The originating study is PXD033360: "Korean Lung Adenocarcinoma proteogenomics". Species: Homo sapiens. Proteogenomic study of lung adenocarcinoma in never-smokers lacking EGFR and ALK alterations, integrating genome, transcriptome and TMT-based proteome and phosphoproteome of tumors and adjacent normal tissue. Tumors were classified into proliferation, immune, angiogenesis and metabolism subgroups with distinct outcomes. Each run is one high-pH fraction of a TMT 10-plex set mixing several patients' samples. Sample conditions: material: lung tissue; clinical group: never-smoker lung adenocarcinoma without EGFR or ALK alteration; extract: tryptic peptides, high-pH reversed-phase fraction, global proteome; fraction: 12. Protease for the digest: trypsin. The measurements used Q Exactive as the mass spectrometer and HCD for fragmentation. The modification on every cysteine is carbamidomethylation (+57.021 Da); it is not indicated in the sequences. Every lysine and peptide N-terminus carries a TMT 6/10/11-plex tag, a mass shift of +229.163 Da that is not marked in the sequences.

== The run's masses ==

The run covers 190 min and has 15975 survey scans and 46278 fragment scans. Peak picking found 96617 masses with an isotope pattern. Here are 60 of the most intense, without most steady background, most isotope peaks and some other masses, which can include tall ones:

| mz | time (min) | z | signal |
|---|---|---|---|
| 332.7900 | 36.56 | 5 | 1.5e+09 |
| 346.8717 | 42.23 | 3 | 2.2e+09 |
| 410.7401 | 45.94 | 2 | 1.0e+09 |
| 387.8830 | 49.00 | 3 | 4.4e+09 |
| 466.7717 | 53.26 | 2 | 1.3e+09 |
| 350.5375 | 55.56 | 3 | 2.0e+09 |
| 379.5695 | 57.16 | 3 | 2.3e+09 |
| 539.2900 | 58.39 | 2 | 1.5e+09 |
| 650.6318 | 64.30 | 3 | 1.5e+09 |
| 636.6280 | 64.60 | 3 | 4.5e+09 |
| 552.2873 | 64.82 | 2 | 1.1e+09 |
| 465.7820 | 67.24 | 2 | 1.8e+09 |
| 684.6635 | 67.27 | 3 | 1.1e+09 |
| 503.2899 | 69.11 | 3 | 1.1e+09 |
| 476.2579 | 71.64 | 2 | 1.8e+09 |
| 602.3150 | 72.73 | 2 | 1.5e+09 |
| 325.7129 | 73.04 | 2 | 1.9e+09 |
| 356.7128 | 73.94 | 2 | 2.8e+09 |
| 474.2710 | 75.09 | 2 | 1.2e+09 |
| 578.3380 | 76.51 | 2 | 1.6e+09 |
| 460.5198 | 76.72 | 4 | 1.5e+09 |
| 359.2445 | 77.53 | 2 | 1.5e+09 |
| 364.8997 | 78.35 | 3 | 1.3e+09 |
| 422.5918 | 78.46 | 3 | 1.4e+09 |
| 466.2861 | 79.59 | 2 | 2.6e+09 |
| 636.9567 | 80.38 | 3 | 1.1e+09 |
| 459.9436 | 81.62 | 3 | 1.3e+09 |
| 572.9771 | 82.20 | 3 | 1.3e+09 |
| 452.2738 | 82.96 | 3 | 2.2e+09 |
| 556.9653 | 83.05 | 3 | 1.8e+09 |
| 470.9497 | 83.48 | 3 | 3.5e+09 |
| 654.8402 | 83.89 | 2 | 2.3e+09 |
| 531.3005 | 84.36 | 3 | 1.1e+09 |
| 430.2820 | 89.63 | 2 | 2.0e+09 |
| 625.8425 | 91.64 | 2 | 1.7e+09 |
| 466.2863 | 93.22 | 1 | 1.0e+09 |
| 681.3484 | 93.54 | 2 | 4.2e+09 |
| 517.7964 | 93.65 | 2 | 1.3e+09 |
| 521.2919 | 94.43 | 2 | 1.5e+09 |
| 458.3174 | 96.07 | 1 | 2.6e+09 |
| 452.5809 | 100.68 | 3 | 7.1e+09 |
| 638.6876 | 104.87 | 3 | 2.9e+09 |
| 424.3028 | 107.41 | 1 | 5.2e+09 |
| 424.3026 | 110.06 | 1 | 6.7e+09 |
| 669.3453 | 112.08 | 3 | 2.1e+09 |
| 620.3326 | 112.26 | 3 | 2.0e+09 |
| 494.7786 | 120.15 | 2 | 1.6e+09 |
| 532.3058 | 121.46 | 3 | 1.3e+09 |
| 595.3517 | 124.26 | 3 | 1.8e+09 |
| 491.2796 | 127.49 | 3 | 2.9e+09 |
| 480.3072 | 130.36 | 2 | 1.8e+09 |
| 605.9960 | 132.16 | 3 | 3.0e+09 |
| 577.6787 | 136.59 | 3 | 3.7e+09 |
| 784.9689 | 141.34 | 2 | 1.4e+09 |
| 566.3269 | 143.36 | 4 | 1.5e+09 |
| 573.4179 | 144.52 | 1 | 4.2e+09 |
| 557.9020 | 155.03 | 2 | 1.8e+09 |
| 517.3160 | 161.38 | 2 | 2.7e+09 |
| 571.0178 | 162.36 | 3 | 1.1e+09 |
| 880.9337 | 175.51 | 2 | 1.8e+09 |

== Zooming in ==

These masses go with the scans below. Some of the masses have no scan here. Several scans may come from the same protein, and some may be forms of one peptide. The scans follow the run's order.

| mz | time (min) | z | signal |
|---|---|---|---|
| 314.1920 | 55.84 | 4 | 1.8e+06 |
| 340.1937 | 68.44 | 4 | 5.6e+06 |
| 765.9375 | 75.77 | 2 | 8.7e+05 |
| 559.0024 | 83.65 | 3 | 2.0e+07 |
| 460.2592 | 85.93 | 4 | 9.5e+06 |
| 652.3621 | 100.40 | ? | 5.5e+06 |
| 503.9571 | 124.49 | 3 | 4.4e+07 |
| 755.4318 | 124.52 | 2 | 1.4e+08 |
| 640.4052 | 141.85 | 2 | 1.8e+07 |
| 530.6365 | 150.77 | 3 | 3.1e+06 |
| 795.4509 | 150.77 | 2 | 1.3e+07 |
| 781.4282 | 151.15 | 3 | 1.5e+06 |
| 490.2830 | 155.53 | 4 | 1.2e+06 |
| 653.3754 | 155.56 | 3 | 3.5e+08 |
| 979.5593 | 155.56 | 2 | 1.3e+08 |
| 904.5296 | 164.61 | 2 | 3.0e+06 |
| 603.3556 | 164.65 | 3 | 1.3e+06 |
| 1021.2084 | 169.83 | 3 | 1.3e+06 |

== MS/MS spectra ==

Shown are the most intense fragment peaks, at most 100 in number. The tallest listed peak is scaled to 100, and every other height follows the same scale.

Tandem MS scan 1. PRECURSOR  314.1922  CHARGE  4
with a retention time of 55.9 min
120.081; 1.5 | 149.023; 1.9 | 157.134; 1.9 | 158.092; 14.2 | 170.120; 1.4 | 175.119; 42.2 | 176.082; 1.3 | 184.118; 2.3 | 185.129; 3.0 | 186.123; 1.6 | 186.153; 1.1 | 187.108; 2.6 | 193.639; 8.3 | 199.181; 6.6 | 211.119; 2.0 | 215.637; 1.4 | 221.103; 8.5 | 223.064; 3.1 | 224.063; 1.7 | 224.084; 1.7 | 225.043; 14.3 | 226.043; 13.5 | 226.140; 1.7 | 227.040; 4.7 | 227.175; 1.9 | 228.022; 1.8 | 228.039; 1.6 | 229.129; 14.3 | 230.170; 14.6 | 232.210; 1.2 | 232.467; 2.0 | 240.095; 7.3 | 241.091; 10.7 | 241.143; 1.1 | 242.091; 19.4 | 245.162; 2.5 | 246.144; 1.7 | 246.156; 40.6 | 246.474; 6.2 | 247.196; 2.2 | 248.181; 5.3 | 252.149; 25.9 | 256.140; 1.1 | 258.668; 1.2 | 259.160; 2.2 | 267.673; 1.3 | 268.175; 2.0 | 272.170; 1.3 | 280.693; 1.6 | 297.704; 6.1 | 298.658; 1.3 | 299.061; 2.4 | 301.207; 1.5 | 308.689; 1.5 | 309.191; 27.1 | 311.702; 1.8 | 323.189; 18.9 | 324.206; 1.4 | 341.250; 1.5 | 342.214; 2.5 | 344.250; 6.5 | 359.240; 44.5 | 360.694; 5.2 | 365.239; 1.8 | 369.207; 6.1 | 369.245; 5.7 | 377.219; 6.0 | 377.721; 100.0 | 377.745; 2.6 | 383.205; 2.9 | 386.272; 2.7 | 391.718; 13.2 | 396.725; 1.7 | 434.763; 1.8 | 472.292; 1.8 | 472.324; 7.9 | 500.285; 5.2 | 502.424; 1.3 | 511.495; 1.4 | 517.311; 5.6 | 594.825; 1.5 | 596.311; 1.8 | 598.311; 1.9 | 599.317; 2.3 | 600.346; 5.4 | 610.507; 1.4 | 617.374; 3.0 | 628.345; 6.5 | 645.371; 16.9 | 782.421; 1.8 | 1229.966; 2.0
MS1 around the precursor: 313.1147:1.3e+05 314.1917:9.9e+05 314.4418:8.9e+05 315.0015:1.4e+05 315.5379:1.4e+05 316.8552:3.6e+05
Suggested sequence: RMQHLIAR (confidence 0.99)
Protein: Pyruvate kinase PKM (PKM, P14618)
What each peak is:
158.092	y(1)-NH3+
175.119	y(1)+
193.639	b(1)++
229.129	y(2)-NH3+
230.170	cleaved tag
246.156	y(2)+
259.160	b(2)++
323.189	b(3)++
342.214	y(3)-NH3+
359.240	y(3)+
383.205	b(4)-NH3++
386.272	b(1)+
391.718	b(4)++
472.324	y(4)+
500.285	b(2)-NH3+
517.311	b(2)+
617.374	a(3)+
628.345	b(3)-NH3+
645.371	b(3)+

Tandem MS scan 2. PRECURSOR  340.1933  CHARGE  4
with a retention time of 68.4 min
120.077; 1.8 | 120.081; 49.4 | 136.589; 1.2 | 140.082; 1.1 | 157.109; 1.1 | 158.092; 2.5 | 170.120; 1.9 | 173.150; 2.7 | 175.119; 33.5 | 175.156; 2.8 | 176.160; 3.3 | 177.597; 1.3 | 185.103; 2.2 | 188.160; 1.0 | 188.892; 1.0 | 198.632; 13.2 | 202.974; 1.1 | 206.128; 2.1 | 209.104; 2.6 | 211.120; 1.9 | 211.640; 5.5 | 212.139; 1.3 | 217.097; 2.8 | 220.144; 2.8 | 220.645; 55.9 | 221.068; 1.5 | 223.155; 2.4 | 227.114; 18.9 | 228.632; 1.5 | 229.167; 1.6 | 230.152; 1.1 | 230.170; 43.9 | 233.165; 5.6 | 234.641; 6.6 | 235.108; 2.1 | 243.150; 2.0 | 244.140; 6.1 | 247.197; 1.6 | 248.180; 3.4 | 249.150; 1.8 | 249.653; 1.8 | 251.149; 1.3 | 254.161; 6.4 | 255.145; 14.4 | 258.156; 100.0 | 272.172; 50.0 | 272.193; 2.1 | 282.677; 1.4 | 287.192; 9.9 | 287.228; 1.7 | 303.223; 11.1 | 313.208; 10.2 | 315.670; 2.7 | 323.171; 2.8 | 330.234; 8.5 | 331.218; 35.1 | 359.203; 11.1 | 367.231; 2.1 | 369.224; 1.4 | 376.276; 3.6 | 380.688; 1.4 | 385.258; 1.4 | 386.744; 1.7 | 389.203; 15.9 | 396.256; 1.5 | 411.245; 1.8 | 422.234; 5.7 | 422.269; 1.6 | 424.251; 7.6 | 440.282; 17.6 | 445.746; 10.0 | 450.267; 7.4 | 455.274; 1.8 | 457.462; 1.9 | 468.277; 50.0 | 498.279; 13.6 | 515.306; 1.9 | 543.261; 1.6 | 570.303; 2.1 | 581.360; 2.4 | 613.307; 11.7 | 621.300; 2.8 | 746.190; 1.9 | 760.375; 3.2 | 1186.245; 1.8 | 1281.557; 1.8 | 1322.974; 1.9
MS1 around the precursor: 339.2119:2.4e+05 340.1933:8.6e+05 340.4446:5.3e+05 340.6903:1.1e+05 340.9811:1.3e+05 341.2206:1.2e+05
Suggested sequence: THLFDSRPR (confidence 0.99)
Protein: Peroxidasin homolog (PXDN, Q92626)
What each peak is:
120.081	immonium F
136.589	y(2)++
157.109	y(1)-H2O+
158.092	y(1)-NH3+
175.119	y(1)+
206.128	y(3)-NH3++
223.155	int HL-CO
230.170	cleaved tag
234.641	b(2)++
244.140	int SR
249.150	y(4)-H2O++
251.149	int HL
254.161	y(2)-H2O+
255.145	y(2)-NH3+
258.156	y(4)++
272.172	y(2)+
303.223	a(1)+
315.670	y(5)++
331.218	b(1)+
380.688	y(6)-NH3++
389.203	y(6)++
411.245	y(3)-NH3+
422.234	b(5)++
440.282	a(2)+
445.746	y(7)++
450.267	b(2)-H2O+
468.277	b(2)+
498.279	y(4)-NH3+
515.306	y(4)+
581.360	b(3)+
613.307	y(5)-NH3+
760.375	y(6)-NH3+

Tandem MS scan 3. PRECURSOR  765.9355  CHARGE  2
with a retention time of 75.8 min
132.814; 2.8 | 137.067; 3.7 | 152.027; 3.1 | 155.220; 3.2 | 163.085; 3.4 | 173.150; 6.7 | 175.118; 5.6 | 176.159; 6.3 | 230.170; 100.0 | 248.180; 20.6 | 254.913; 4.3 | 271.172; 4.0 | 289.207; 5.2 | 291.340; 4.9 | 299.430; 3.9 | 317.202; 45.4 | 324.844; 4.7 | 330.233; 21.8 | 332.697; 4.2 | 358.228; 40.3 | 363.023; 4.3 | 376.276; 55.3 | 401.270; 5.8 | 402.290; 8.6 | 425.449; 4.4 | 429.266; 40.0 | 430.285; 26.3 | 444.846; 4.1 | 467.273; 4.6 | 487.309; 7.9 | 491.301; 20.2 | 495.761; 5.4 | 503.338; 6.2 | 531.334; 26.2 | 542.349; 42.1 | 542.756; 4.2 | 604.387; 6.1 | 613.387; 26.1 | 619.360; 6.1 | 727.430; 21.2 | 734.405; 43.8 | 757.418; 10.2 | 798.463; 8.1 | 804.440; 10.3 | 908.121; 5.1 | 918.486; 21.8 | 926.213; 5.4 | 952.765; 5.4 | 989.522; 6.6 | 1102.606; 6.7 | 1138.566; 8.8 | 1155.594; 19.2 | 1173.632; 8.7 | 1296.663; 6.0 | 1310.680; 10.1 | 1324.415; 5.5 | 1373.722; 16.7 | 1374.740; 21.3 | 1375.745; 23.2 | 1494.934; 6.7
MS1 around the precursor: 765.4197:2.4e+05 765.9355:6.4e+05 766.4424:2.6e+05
Suggested sequence: QALANANQDK (confidence 0.99)
Protein: Bridge-like lipid transfer protein family member 3A (BLTP3A, Q6BDS2)
What each peak is:
230.170	cleaved tag
330.233	a(1)+
358.228	b(1)+
376.276	y(1)+
401.270	a(2)+
429.266	b(2)+
491.301	y(2)+
542.349	b(3)+
613.387	b(4)+
619.360	y(3)+
727.430	b(5)+
757.418	precursor-NH3++
798.463	b(6)+
804.440	y(5)+
918.486	y(6)+
989.522	y(7)+
1102.606	y(8)+
1138.566	b(9)-NH3+
1155.594	b(9)+
1173.632	y(9)+

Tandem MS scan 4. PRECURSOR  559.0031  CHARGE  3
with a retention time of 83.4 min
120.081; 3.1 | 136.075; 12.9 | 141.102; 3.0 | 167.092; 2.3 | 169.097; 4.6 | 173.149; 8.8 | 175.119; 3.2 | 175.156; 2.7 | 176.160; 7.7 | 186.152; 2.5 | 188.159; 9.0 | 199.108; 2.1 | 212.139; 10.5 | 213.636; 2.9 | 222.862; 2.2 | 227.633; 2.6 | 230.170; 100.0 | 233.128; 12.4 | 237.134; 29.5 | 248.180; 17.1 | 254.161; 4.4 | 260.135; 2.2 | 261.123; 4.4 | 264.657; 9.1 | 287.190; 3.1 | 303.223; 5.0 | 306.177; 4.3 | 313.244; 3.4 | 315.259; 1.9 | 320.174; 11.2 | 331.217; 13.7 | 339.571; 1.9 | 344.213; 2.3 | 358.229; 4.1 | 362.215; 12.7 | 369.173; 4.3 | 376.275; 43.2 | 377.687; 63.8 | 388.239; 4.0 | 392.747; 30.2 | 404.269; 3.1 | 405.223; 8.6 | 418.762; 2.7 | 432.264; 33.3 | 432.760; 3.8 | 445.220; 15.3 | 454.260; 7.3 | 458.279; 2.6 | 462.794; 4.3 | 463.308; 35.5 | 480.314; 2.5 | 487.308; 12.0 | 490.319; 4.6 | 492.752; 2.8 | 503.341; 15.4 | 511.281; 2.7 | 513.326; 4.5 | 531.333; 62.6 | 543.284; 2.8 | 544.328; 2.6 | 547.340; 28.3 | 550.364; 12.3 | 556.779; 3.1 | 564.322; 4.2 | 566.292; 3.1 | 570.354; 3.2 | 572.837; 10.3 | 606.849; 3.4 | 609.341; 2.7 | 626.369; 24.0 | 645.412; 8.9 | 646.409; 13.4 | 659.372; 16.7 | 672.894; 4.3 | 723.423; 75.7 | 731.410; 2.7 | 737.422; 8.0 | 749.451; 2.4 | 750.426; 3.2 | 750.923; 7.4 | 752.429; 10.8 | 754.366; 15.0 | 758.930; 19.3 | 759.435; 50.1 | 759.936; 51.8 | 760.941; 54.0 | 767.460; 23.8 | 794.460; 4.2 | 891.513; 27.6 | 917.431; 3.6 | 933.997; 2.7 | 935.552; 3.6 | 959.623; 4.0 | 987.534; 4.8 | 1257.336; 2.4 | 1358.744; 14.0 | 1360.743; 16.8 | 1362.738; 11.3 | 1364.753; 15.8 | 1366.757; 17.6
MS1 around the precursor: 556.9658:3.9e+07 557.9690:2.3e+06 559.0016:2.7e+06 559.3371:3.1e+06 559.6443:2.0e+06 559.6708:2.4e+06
Suggested sequence: TTVPRPAPYSK (confidence 0.99)
Protein: Rab3 GTPase-activating protein catalytic subunit (RAB3GAP1, Q15042)
What each peak is:
136.075	immonium Y
230.170	cleaved tag
303.223	a(1)+
331.217	b(1)+
362.215	y(4)++
376.275	y(1)+
392.747	b(5)++
404.269	a(2)+
432.264	b(2)+
432.760	b(6)-NH3++
463.308	y(2)+
503.341	a(3)+
513.326	b(3)-H2O+
531.333	b(3)+
564.322	y(8)-NH3++
572.837	y(8)++
606.849	b(9)++
609.341	y(3)-NH3+
626.369	y(3)+
672.894	y(10)++
723.423	y(4)+
767.460	b(5)-NH3+
794.460	y(5)+
891.513	y(6)+
935.552	b(7)-NH3+

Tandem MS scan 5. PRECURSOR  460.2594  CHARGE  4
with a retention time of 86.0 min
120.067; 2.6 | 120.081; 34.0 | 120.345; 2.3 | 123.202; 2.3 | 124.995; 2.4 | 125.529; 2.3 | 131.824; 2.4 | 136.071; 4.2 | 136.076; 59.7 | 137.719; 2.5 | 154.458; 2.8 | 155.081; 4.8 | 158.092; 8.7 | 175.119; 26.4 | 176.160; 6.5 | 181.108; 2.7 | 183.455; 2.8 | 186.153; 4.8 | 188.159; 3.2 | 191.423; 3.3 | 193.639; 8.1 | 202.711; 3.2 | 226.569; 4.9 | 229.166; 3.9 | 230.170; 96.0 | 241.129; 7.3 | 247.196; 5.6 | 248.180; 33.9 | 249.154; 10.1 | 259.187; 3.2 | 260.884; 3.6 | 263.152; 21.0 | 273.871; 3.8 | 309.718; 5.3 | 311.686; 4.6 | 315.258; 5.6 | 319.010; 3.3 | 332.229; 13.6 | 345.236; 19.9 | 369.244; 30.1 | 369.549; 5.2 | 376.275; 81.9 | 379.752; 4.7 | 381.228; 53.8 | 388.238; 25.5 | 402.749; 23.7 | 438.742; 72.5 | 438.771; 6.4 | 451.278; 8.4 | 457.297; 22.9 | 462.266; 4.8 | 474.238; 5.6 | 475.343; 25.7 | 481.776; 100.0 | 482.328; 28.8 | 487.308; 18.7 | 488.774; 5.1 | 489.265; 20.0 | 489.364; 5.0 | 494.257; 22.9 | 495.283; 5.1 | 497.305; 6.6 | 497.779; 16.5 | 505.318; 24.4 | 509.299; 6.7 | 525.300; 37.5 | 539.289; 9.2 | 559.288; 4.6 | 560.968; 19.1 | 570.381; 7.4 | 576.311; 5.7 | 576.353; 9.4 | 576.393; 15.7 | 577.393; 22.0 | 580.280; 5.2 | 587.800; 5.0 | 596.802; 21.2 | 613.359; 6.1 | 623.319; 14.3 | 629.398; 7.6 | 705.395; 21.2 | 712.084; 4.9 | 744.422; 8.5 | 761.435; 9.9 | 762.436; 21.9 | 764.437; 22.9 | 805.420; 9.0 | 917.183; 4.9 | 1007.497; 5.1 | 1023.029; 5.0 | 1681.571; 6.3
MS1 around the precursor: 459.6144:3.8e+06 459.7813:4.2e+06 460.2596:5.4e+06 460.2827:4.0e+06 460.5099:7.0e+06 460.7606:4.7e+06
Suggested sequence: RLFDDTREAEK (confidence 0.99)
Protein: Rab3 GTPase-activating protein catalytic subunit (RAB3GAP1, Q15042)
What each peak is:
120.081	immonium F
193.639	b(1)++
230.170	cleaved tag
376.275	y(1)+
381.228	b(4)++
438.742	b(5)++
481.776	y(6)++
482.328	b(2)-NH3+
487.308	y(2)-H2O+
489.265	b(6)++
505.318	y(2)+
539.289	y(7)++
576.353	y(3)+
587.800	y(8)-H2O++
596.802	y(8)++
623.319	b(8)-NH3++
629.398	b(3)-NH3+
705.395	y(4)+
744.422	b(4)-NH3+

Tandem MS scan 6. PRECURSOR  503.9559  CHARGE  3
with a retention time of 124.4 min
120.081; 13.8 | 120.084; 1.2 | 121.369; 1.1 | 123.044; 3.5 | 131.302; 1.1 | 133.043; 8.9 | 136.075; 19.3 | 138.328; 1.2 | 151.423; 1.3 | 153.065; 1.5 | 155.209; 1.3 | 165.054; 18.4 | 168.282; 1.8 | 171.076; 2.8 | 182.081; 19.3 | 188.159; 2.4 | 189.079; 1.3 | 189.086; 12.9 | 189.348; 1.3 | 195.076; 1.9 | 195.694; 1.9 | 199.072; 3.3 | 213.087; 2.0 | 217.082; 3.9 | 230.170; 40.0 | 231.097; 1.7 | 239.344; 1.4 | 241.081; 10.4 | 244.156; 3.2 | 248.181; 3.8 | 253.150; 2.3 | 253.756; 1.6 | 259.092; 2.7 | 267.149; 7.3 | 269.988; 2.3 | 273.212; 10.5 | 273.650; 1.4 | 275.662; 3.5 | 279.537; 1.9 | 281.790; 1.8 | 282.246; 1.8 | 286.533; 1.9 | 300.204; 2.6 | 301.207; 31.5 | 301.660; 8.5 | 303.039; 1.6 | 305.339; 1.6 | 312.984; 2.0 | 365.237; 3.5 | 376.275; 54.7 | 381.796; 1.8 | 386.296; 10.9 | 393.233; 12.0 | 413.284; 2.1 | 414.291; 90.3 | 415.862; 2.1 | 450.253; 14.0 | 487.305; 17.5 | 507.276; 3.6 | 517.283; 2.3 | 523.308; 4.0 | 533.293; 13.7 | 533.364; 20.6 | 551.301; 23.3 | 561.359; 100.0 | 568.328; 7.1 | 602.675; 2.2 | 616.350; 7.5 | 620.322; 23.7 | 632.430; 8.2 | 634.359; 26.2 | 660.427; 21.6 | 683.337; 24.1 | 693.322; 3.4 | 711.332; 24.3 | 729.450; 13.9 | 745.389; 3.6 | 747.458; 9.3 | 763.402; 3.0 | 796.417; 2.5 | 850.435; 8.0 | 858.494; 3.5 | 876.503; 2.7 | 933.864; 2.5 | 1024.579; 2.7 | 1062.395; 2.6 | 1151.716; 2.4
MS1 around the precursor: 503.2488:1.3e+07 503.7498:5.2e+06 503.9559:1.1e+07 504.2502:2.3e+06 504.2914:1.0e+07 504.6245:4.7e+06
Suggested sequence: ALFVSEEEK (confidence 0.99)
Protein: Complement factor B (CFB, P00751)
What each peak is:
120.081	immonium F
189.086	int SE-CO
199.072	int SE-H2O
217.082	int SE
230.170	cleaved tag
231.097	int EE-CO
241.081	int EE-H2O
244.156	y(2)-H2O++
259.092	int EE
273.212	a(1)+
301.207	b(1)+
376.275	y(1)+
386.296	a(2)+
414.291	b(2)+
487.305	y(2)-H2O+
533.364	a(3)+
561.359	b(3)+
616.350	y(3)-H2O+
632.430	a(4)+
634.359	y(3)+
660.427	b(4)+
729.450	b(5)-H2O+
745.389	y(4)-H2O+
747.458	b(5)+
763.402	y(4)+
850.435	y(5)+
858.494	b(6)-H2O+
876.503	b(6)+

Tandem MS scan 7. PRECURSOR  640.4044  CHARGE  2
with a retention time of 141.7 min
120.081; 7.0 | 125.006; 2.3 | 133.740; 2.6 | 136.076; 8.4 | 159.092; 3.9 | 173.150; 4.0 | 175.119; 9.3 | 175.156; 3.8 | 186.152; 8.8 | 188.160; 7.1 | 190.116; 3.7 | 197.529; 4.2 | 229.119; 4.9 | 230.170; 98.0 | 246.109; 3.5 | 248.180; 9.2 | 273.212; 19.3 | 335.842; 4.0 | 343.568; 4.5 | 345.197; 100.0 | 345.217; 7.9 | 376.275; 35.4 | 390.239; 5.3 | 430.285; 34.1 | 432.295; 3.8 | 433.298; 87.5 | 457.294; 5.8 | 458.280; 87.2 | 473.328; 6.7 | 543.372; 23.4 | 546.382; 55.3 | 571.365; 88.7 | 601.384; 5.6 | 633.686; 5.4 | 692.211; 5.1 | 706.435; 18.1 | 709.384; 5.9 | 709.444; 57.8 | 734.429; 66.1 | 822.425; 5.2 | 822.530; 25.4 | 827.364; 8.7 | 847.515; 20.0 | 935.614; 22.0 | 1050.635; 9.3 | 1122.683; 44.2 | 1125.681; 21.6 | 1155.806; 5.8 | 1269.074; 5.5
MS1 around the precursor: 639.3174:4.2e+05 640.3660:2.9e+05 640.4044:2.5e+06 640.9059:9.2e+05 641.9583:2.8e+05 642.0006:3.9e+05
Suggested sequence: DLLYIGK (confidence 0.99)
Protein: Complement factor B (CFB, P00751)
What each peak is:
136.076	immonium Y
230.170	cleaved tag
345.197	b(1)+
376.275	y(1)+
390.239	int LLY
430.285	a(2)+
433.298	y(2)+
458.280	b(2)+
543.372	a(3)+
546.382	y(3)+
571.365	b(3)+
706.435	a(4)+
709.444	y(4)+
734.429	b(4)+
822.530	y(5)+
847.515	b(5)+
935.614	y(6)+

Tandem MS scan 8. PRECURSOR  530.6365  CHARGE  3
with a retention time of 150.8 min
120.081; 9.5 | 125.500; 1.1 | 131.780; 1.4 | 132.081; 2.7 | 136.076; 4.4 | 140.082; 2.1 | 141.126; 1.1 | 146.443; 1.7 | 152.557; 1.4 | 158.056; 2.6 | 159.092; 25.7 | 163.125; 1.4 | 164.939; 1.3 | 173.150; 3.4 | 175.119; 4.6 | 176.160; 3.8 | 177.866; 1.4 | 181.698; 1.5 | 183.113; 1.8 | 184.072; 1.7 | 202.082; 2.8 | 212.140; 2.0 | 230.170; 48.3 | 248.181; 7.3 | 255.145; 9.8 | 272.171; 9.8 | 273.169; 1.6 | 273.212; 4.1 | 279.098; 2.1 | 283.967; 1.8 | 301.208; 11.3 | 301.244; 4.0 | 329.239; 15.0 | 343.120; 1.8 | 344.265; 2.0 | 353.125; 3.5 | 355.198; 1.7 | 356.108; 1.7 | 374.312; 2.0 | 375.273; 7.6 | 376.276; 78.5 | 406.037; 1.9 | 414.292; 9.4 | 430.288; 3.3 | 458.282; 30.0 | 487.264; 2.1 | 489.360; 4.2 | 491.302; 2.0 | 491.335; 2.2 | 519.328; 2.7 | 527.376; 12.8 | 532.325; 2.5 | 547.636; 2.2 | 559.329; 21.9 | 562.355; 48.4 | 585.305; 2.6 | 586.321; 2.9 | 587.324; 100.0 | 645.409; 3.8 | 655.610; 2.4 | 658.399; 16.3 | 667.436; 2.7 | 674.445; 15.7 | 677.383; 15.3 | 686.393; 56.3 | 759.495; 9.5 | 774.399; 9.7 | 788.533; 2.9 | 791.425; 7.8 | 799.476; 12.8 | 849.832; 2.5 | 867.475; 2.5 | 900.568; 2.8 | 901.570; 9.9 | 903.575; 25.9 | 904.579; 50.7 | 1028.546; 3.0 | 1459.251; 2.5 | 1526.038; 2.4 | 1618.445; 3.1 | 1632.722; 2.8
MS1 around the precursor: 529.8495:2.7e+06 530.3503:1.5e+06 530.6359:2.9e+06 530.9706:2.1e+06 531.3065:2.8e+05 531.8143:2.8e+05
Suggested sequence: VEEVLNDWK (confidence 0.99)
Protein: Rab3 GTPase-activating protein catalytic subunit (RAB3GAP1, Q15042)
What each peak is:
159.092	immonium W
230.170	cleaved tag
273.169	y(2)-NH3++
301.244	a(1)+
329.239	b(1)+
376.276	y(1)+
430.288	a(2)+
458.282	b(2)+
559.329	a(3)+
562.355	y(2)+
587.324	b(3)+
658.399	a(4)+
677.383	y(3)+
686.393	b(4)+
774.399	y(4)-NH3+
791.425	y(4)+
799.476	b(5)+
1028.546	b(7)+

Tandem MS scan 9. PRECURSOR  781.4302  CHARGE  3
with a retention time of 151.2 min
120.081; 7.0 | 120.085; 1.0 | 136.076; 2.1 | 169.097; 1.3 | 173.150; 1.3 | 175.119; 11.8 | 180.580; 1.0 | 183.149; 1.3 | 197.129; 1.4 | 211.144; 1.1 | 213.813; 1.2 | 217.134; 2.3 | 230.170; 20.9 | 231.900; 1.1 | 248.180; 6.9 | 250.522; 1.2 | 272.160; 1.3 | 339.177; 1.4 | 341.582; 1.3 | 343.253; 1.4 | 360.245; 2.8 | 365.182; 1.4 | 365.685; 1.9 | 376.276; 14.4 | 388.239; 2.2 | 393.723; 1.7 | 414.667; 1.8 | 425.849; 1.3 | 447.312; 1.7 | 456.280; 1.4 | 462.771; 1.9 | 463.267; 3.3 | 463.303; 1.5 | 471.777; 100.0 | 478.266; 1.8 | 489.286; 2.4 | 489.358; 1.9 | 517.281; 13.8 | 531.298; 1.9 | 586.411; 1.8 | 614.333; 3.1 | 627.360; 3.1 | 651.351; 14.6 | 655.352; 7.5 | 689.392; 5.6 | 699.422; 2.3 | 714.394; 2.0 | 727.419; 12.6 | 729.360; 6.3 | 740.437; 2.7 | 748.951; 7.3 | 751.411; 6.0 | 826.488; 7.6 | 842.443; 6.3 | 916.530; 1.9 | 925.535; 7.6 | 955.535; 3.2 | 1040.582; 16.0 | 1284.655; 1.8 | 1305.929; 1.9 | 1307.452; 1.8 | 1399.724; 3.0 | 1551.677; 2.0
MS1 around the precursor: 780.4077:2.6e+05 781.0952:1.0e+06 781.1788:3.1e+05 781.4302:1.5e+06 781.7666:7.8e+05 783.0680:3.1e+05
Suggested sequence: GTEPIVVDPFDPRGSGSLLR with an M+1 precursor (confidence 0.90)
Protein: E3 ubiquitin-protein ligase CBL (CBL, P22681)
What each peak is:
120.081	immonium F
175.119	y(1)+
183.149	int PI-CO
211.144	int PI
230.170	cleaved tag
360.245	a(2)+
388.239	b(2)+
462.771	y(9)-H2O++
463.267	y(9)-NH3++
471.777	y(9)++
489.286	a(3)+
517.281	b(3)+
614.333	b(4)+
651.351	y(12)++
689.392	y(7)+
699.422	a(5)+
727.419	b(5)+
826.488	b(6)+
1040.582	b(8)+
1399.724	b(11)+

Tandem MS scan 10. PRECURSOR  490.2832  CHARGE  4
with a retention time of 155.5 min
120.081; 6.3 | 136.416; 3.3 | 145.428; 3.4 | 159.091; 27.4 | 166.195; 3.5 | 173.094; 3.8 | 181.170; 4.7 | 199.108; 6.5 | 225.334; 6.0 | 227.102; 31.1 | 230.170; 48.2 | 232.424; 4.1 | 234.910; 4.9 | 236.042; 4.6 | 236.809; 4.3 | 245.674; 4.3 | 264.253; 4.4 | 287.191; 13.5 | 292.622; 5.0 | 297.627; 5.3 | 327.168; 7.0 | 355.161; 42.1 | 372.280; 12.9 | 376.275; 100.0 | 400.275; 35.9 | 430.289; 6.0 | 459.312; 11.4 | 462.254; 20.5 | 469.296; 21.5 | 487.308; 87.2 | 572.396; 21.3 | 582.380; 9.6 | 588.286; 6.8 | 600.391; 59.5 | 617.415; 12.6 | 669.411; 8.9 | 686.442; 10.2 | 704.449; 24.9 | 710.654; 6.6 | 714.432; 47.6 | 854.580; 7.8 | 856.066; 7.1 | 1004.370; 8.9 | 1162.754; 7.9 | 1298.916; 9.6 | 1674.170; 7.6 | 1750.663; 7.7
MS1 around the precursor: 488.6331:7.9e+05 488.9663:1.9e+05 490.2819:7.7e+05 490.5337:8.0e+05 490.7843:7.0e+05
Suggested sequence: GISLNPEQWSQLK (confidence 0.99)
Protein: Activated RNA polymerase II transcriptional coactivator p15 (SUB1, P53999)
What each peak is:
159.091	immonium W
199.108	int PE-CO
227.102	int PE
230.170	cleaved tag
287.191	b(1)+
355.161	int PEQ
372.280	a(2)+
376.275	y(1)+
400.275	b(2)+
459.312	a(3)+
469.296	b(3)-H2O+
487.308	b(3)+
572.396	a(4)+
582.380	b(4)-H2O+
600.391	b(4)+
617.415	y(3)+
686.442	y(4)-H2O+
704.449	y(4)+
714.432	b(5)+

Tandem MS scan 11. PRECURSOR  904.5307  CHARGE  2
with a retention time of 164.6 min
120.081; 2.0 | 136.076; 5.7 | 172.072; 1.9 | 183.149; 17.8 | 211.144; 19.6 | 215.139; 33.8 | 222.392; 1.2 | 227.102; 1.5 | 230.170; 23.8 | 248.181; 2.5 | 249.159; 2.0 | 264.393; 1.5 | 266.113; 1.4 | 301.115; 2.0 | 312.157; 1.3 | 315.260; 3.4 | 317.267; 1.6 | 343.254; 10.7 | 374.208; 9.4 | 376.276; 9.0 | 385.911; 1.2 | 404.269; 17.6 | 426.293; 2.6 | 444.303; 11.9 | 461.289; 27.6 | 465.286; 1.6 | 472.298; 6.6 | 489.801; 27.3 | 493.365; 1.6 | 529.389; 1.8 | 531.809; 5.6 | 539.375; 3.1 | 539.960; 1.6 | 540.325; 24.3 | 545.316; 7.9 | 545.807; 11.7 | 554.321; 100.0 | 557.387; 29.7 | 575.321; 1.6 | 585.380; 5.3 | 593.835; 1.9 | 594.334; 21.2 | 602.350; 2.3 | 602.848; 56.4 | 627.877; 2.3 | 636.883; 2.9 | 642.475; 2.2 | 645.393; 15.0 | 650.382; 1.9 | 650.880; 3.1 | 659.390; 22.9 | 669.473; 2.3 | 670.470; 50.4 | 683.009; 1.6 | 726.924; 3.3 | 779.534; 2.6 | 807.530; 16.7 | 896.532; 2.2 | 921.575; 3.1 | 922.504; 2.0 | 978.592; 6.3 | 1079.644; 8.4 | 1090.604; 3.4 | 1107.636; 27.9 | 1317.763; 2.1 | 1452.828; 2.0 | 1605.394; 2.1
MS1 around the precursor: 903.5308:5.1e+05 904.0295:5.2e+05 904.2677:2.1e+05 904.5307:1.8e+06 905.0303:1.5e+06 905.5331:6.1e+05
Suggested sequence: LTLLHNGEPLYIPV (confidence 0.99)
Protein: Rab3 GTPase-activating protein catalytic subunit (RAB3GAP1, Q15042)
What each peak is:
136.076	immonium Y
172.072	int NG
183.149	int PL-CO
211.144	int PL
215.139	y(2)+
227.102	int EP
230.170	cleaved tag
301.115	int NGE
315.260	a(1)+
343.254	b(1)+
374.208	int PLY
426.293	b(2)-H2O+
444.303	b(2)+
489.801	b(7)++
529.389	a(3)+
539.375	b(3)-H2O+
545.316	b(8)-H2O++
545.807	b(8)-NH3++
554.321	b(8)++
557.387	b(3)+
594.334	b(9)-NH3++
602.848	b(9)++
642.475	a(4)+
650.382	b(10)-H2O++
650.880	b(10)-NH3++
659.390	b(10)++
670.470	b(4)+
779.534	a(5)+
807.530	b(5)+
921.575	b(6)+
978.592	b(7)+
1079.644	a(8)+
1090.604	b(8)-NH3+
1107.636	b(8)+
1317.763	b(10)+

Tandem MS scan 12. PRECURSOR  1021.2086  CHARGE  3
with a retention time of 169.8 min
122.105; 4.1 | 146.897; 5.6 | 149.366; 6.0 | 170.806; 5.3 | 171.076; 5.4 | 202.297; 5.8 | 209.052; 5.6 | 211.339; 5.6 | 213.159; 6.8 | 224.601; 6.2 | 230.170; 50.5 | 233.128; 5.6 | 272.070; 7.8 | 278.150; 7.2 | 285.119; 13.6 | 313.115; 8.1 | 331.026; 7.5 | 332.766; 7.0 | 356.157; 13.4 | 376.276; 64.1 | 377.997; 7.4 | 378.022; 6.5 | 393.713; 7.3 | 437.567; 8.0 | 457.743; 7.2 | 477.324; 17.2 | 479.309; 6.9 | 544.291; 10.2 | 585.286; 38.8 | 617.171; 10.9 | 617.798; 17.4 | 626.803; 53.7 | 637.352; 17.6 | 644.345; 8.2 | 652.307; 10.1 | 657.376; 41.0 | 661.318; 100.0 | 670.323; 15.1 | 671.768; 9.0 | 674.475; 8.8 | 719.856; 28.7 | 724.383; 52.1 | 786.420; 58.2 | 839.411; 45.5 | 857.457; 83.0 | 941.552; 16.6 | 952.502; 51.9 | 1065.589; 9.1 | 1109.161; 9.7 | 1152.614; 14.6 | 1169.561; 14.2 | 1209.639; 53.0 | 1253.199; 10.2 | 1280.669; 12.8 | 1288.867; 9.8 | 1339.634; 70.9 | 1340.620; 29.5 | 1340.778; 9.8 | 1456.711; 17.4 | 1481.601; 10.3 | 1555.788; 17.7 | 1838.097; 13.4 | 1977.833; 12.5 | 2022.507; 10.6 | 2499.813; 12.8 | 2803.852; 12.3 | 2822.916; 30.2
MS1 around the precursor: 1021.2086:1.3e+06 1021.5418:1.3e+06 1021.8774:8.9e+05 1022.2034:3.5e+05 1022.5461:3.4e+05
Suggested sequence: AQDIEAGD(-h2o)GTTSVVIIAGSLLDSCTK (confidence 0.75) / AQDIEAGDGT(-h2o)TSVVIIAGSLLDSCTK (confidence 0.10)
The fragments leave the site open.
Protein: T-complex protein 1 subunit delta (CCT4, P50991)
What each peak is (top candidate):
213.159	int VI
230.170	cleaved tag
313.115	int GD(-h2o)GT
376.276	y(1)+
477.324	y(2)+
544.291	b(3)+
637.352	y(3)+
657.376	b(4)+
724.383	y(4)+
786.420	b(5)+
839.411	y(5)+
857.457	b(6)+
952.502	y(6)+
1065.589	y(7)+
1152.614	y(8)+
1169.561	b(10)+
1209.639	y(9)+
1280.669	y(10)+
1339.634	b(12)-H2O+
1340.620	b(12)-NH3+
1456.711	b(13)+
1555.788	b(14)+

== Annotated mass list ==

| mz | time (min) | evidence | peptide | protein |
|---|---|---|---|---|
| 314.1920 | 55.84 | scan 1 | RMQHLIAR | PKM |
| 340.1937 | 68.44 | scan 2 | THLFDSRPR | PXDN |
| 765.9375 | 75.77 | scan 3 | QALANANQDK | BLTP3A |
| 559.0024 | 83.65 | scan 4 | TTVPRPAPYSK | RAB3GAP1 |
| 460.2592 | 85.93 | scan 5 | RLFDDTREAEK | RAB3GAP1 |
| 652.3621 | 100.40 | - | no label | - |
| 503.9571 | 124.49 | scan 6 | ALFVSEEEK | CFB |
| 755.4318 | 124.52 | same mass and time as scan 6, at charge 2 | ALFVSEEEK | CFB |
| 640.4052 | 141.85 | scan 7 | DLLYIGK | CFB |
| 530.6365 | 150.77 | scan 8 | VEEVLNDWK | RAB3GAP1 |
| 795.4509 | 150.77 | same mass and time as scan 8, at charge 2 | VEEVLNDWK | RAB3GAP1 |
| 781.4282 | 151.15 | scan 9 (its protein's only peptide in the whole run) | GTEPIVVDPFDPRGSGSLLR with an M+1 precursor | CBL (rests on one peptide) |
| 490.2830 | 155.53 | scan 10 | GISLNPEQWSQLK | SUB1 |
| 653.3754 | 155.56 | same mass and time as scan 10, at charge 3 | GISLNPEQWSQLK | SUB1 |
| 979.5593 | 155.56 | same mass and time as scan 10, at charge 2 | GISLNPEQWSQLK | SUB1 |
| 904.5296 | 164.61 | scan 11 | LTLLHNGEPLYIPV | RAB3GAP1 |
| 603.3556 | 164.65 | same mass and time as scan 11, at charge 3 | LTLLHNGEPLYIPV | RAB3GAP1 |
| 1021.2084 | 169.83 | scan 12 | AQDIEAGD(-h2o)GTTSVVIIAGSLLDSCTK (site uncertain) | CCT4 |

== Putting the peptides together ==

- Scans 4, 5, 8 and 11: 4 peptides of Rab3 GTPase-activating protein catalytic subunit (RAB3GAP1, Q15042). These scans cover residues 30-38, 626-639, 753-763 and 943-953 of its 981 residues.
- Scans 6 and 7: 2 peptides of Complement factor B (CFB, P00751). These scans cover residues 407-413 and 630-638 of its 764 residues.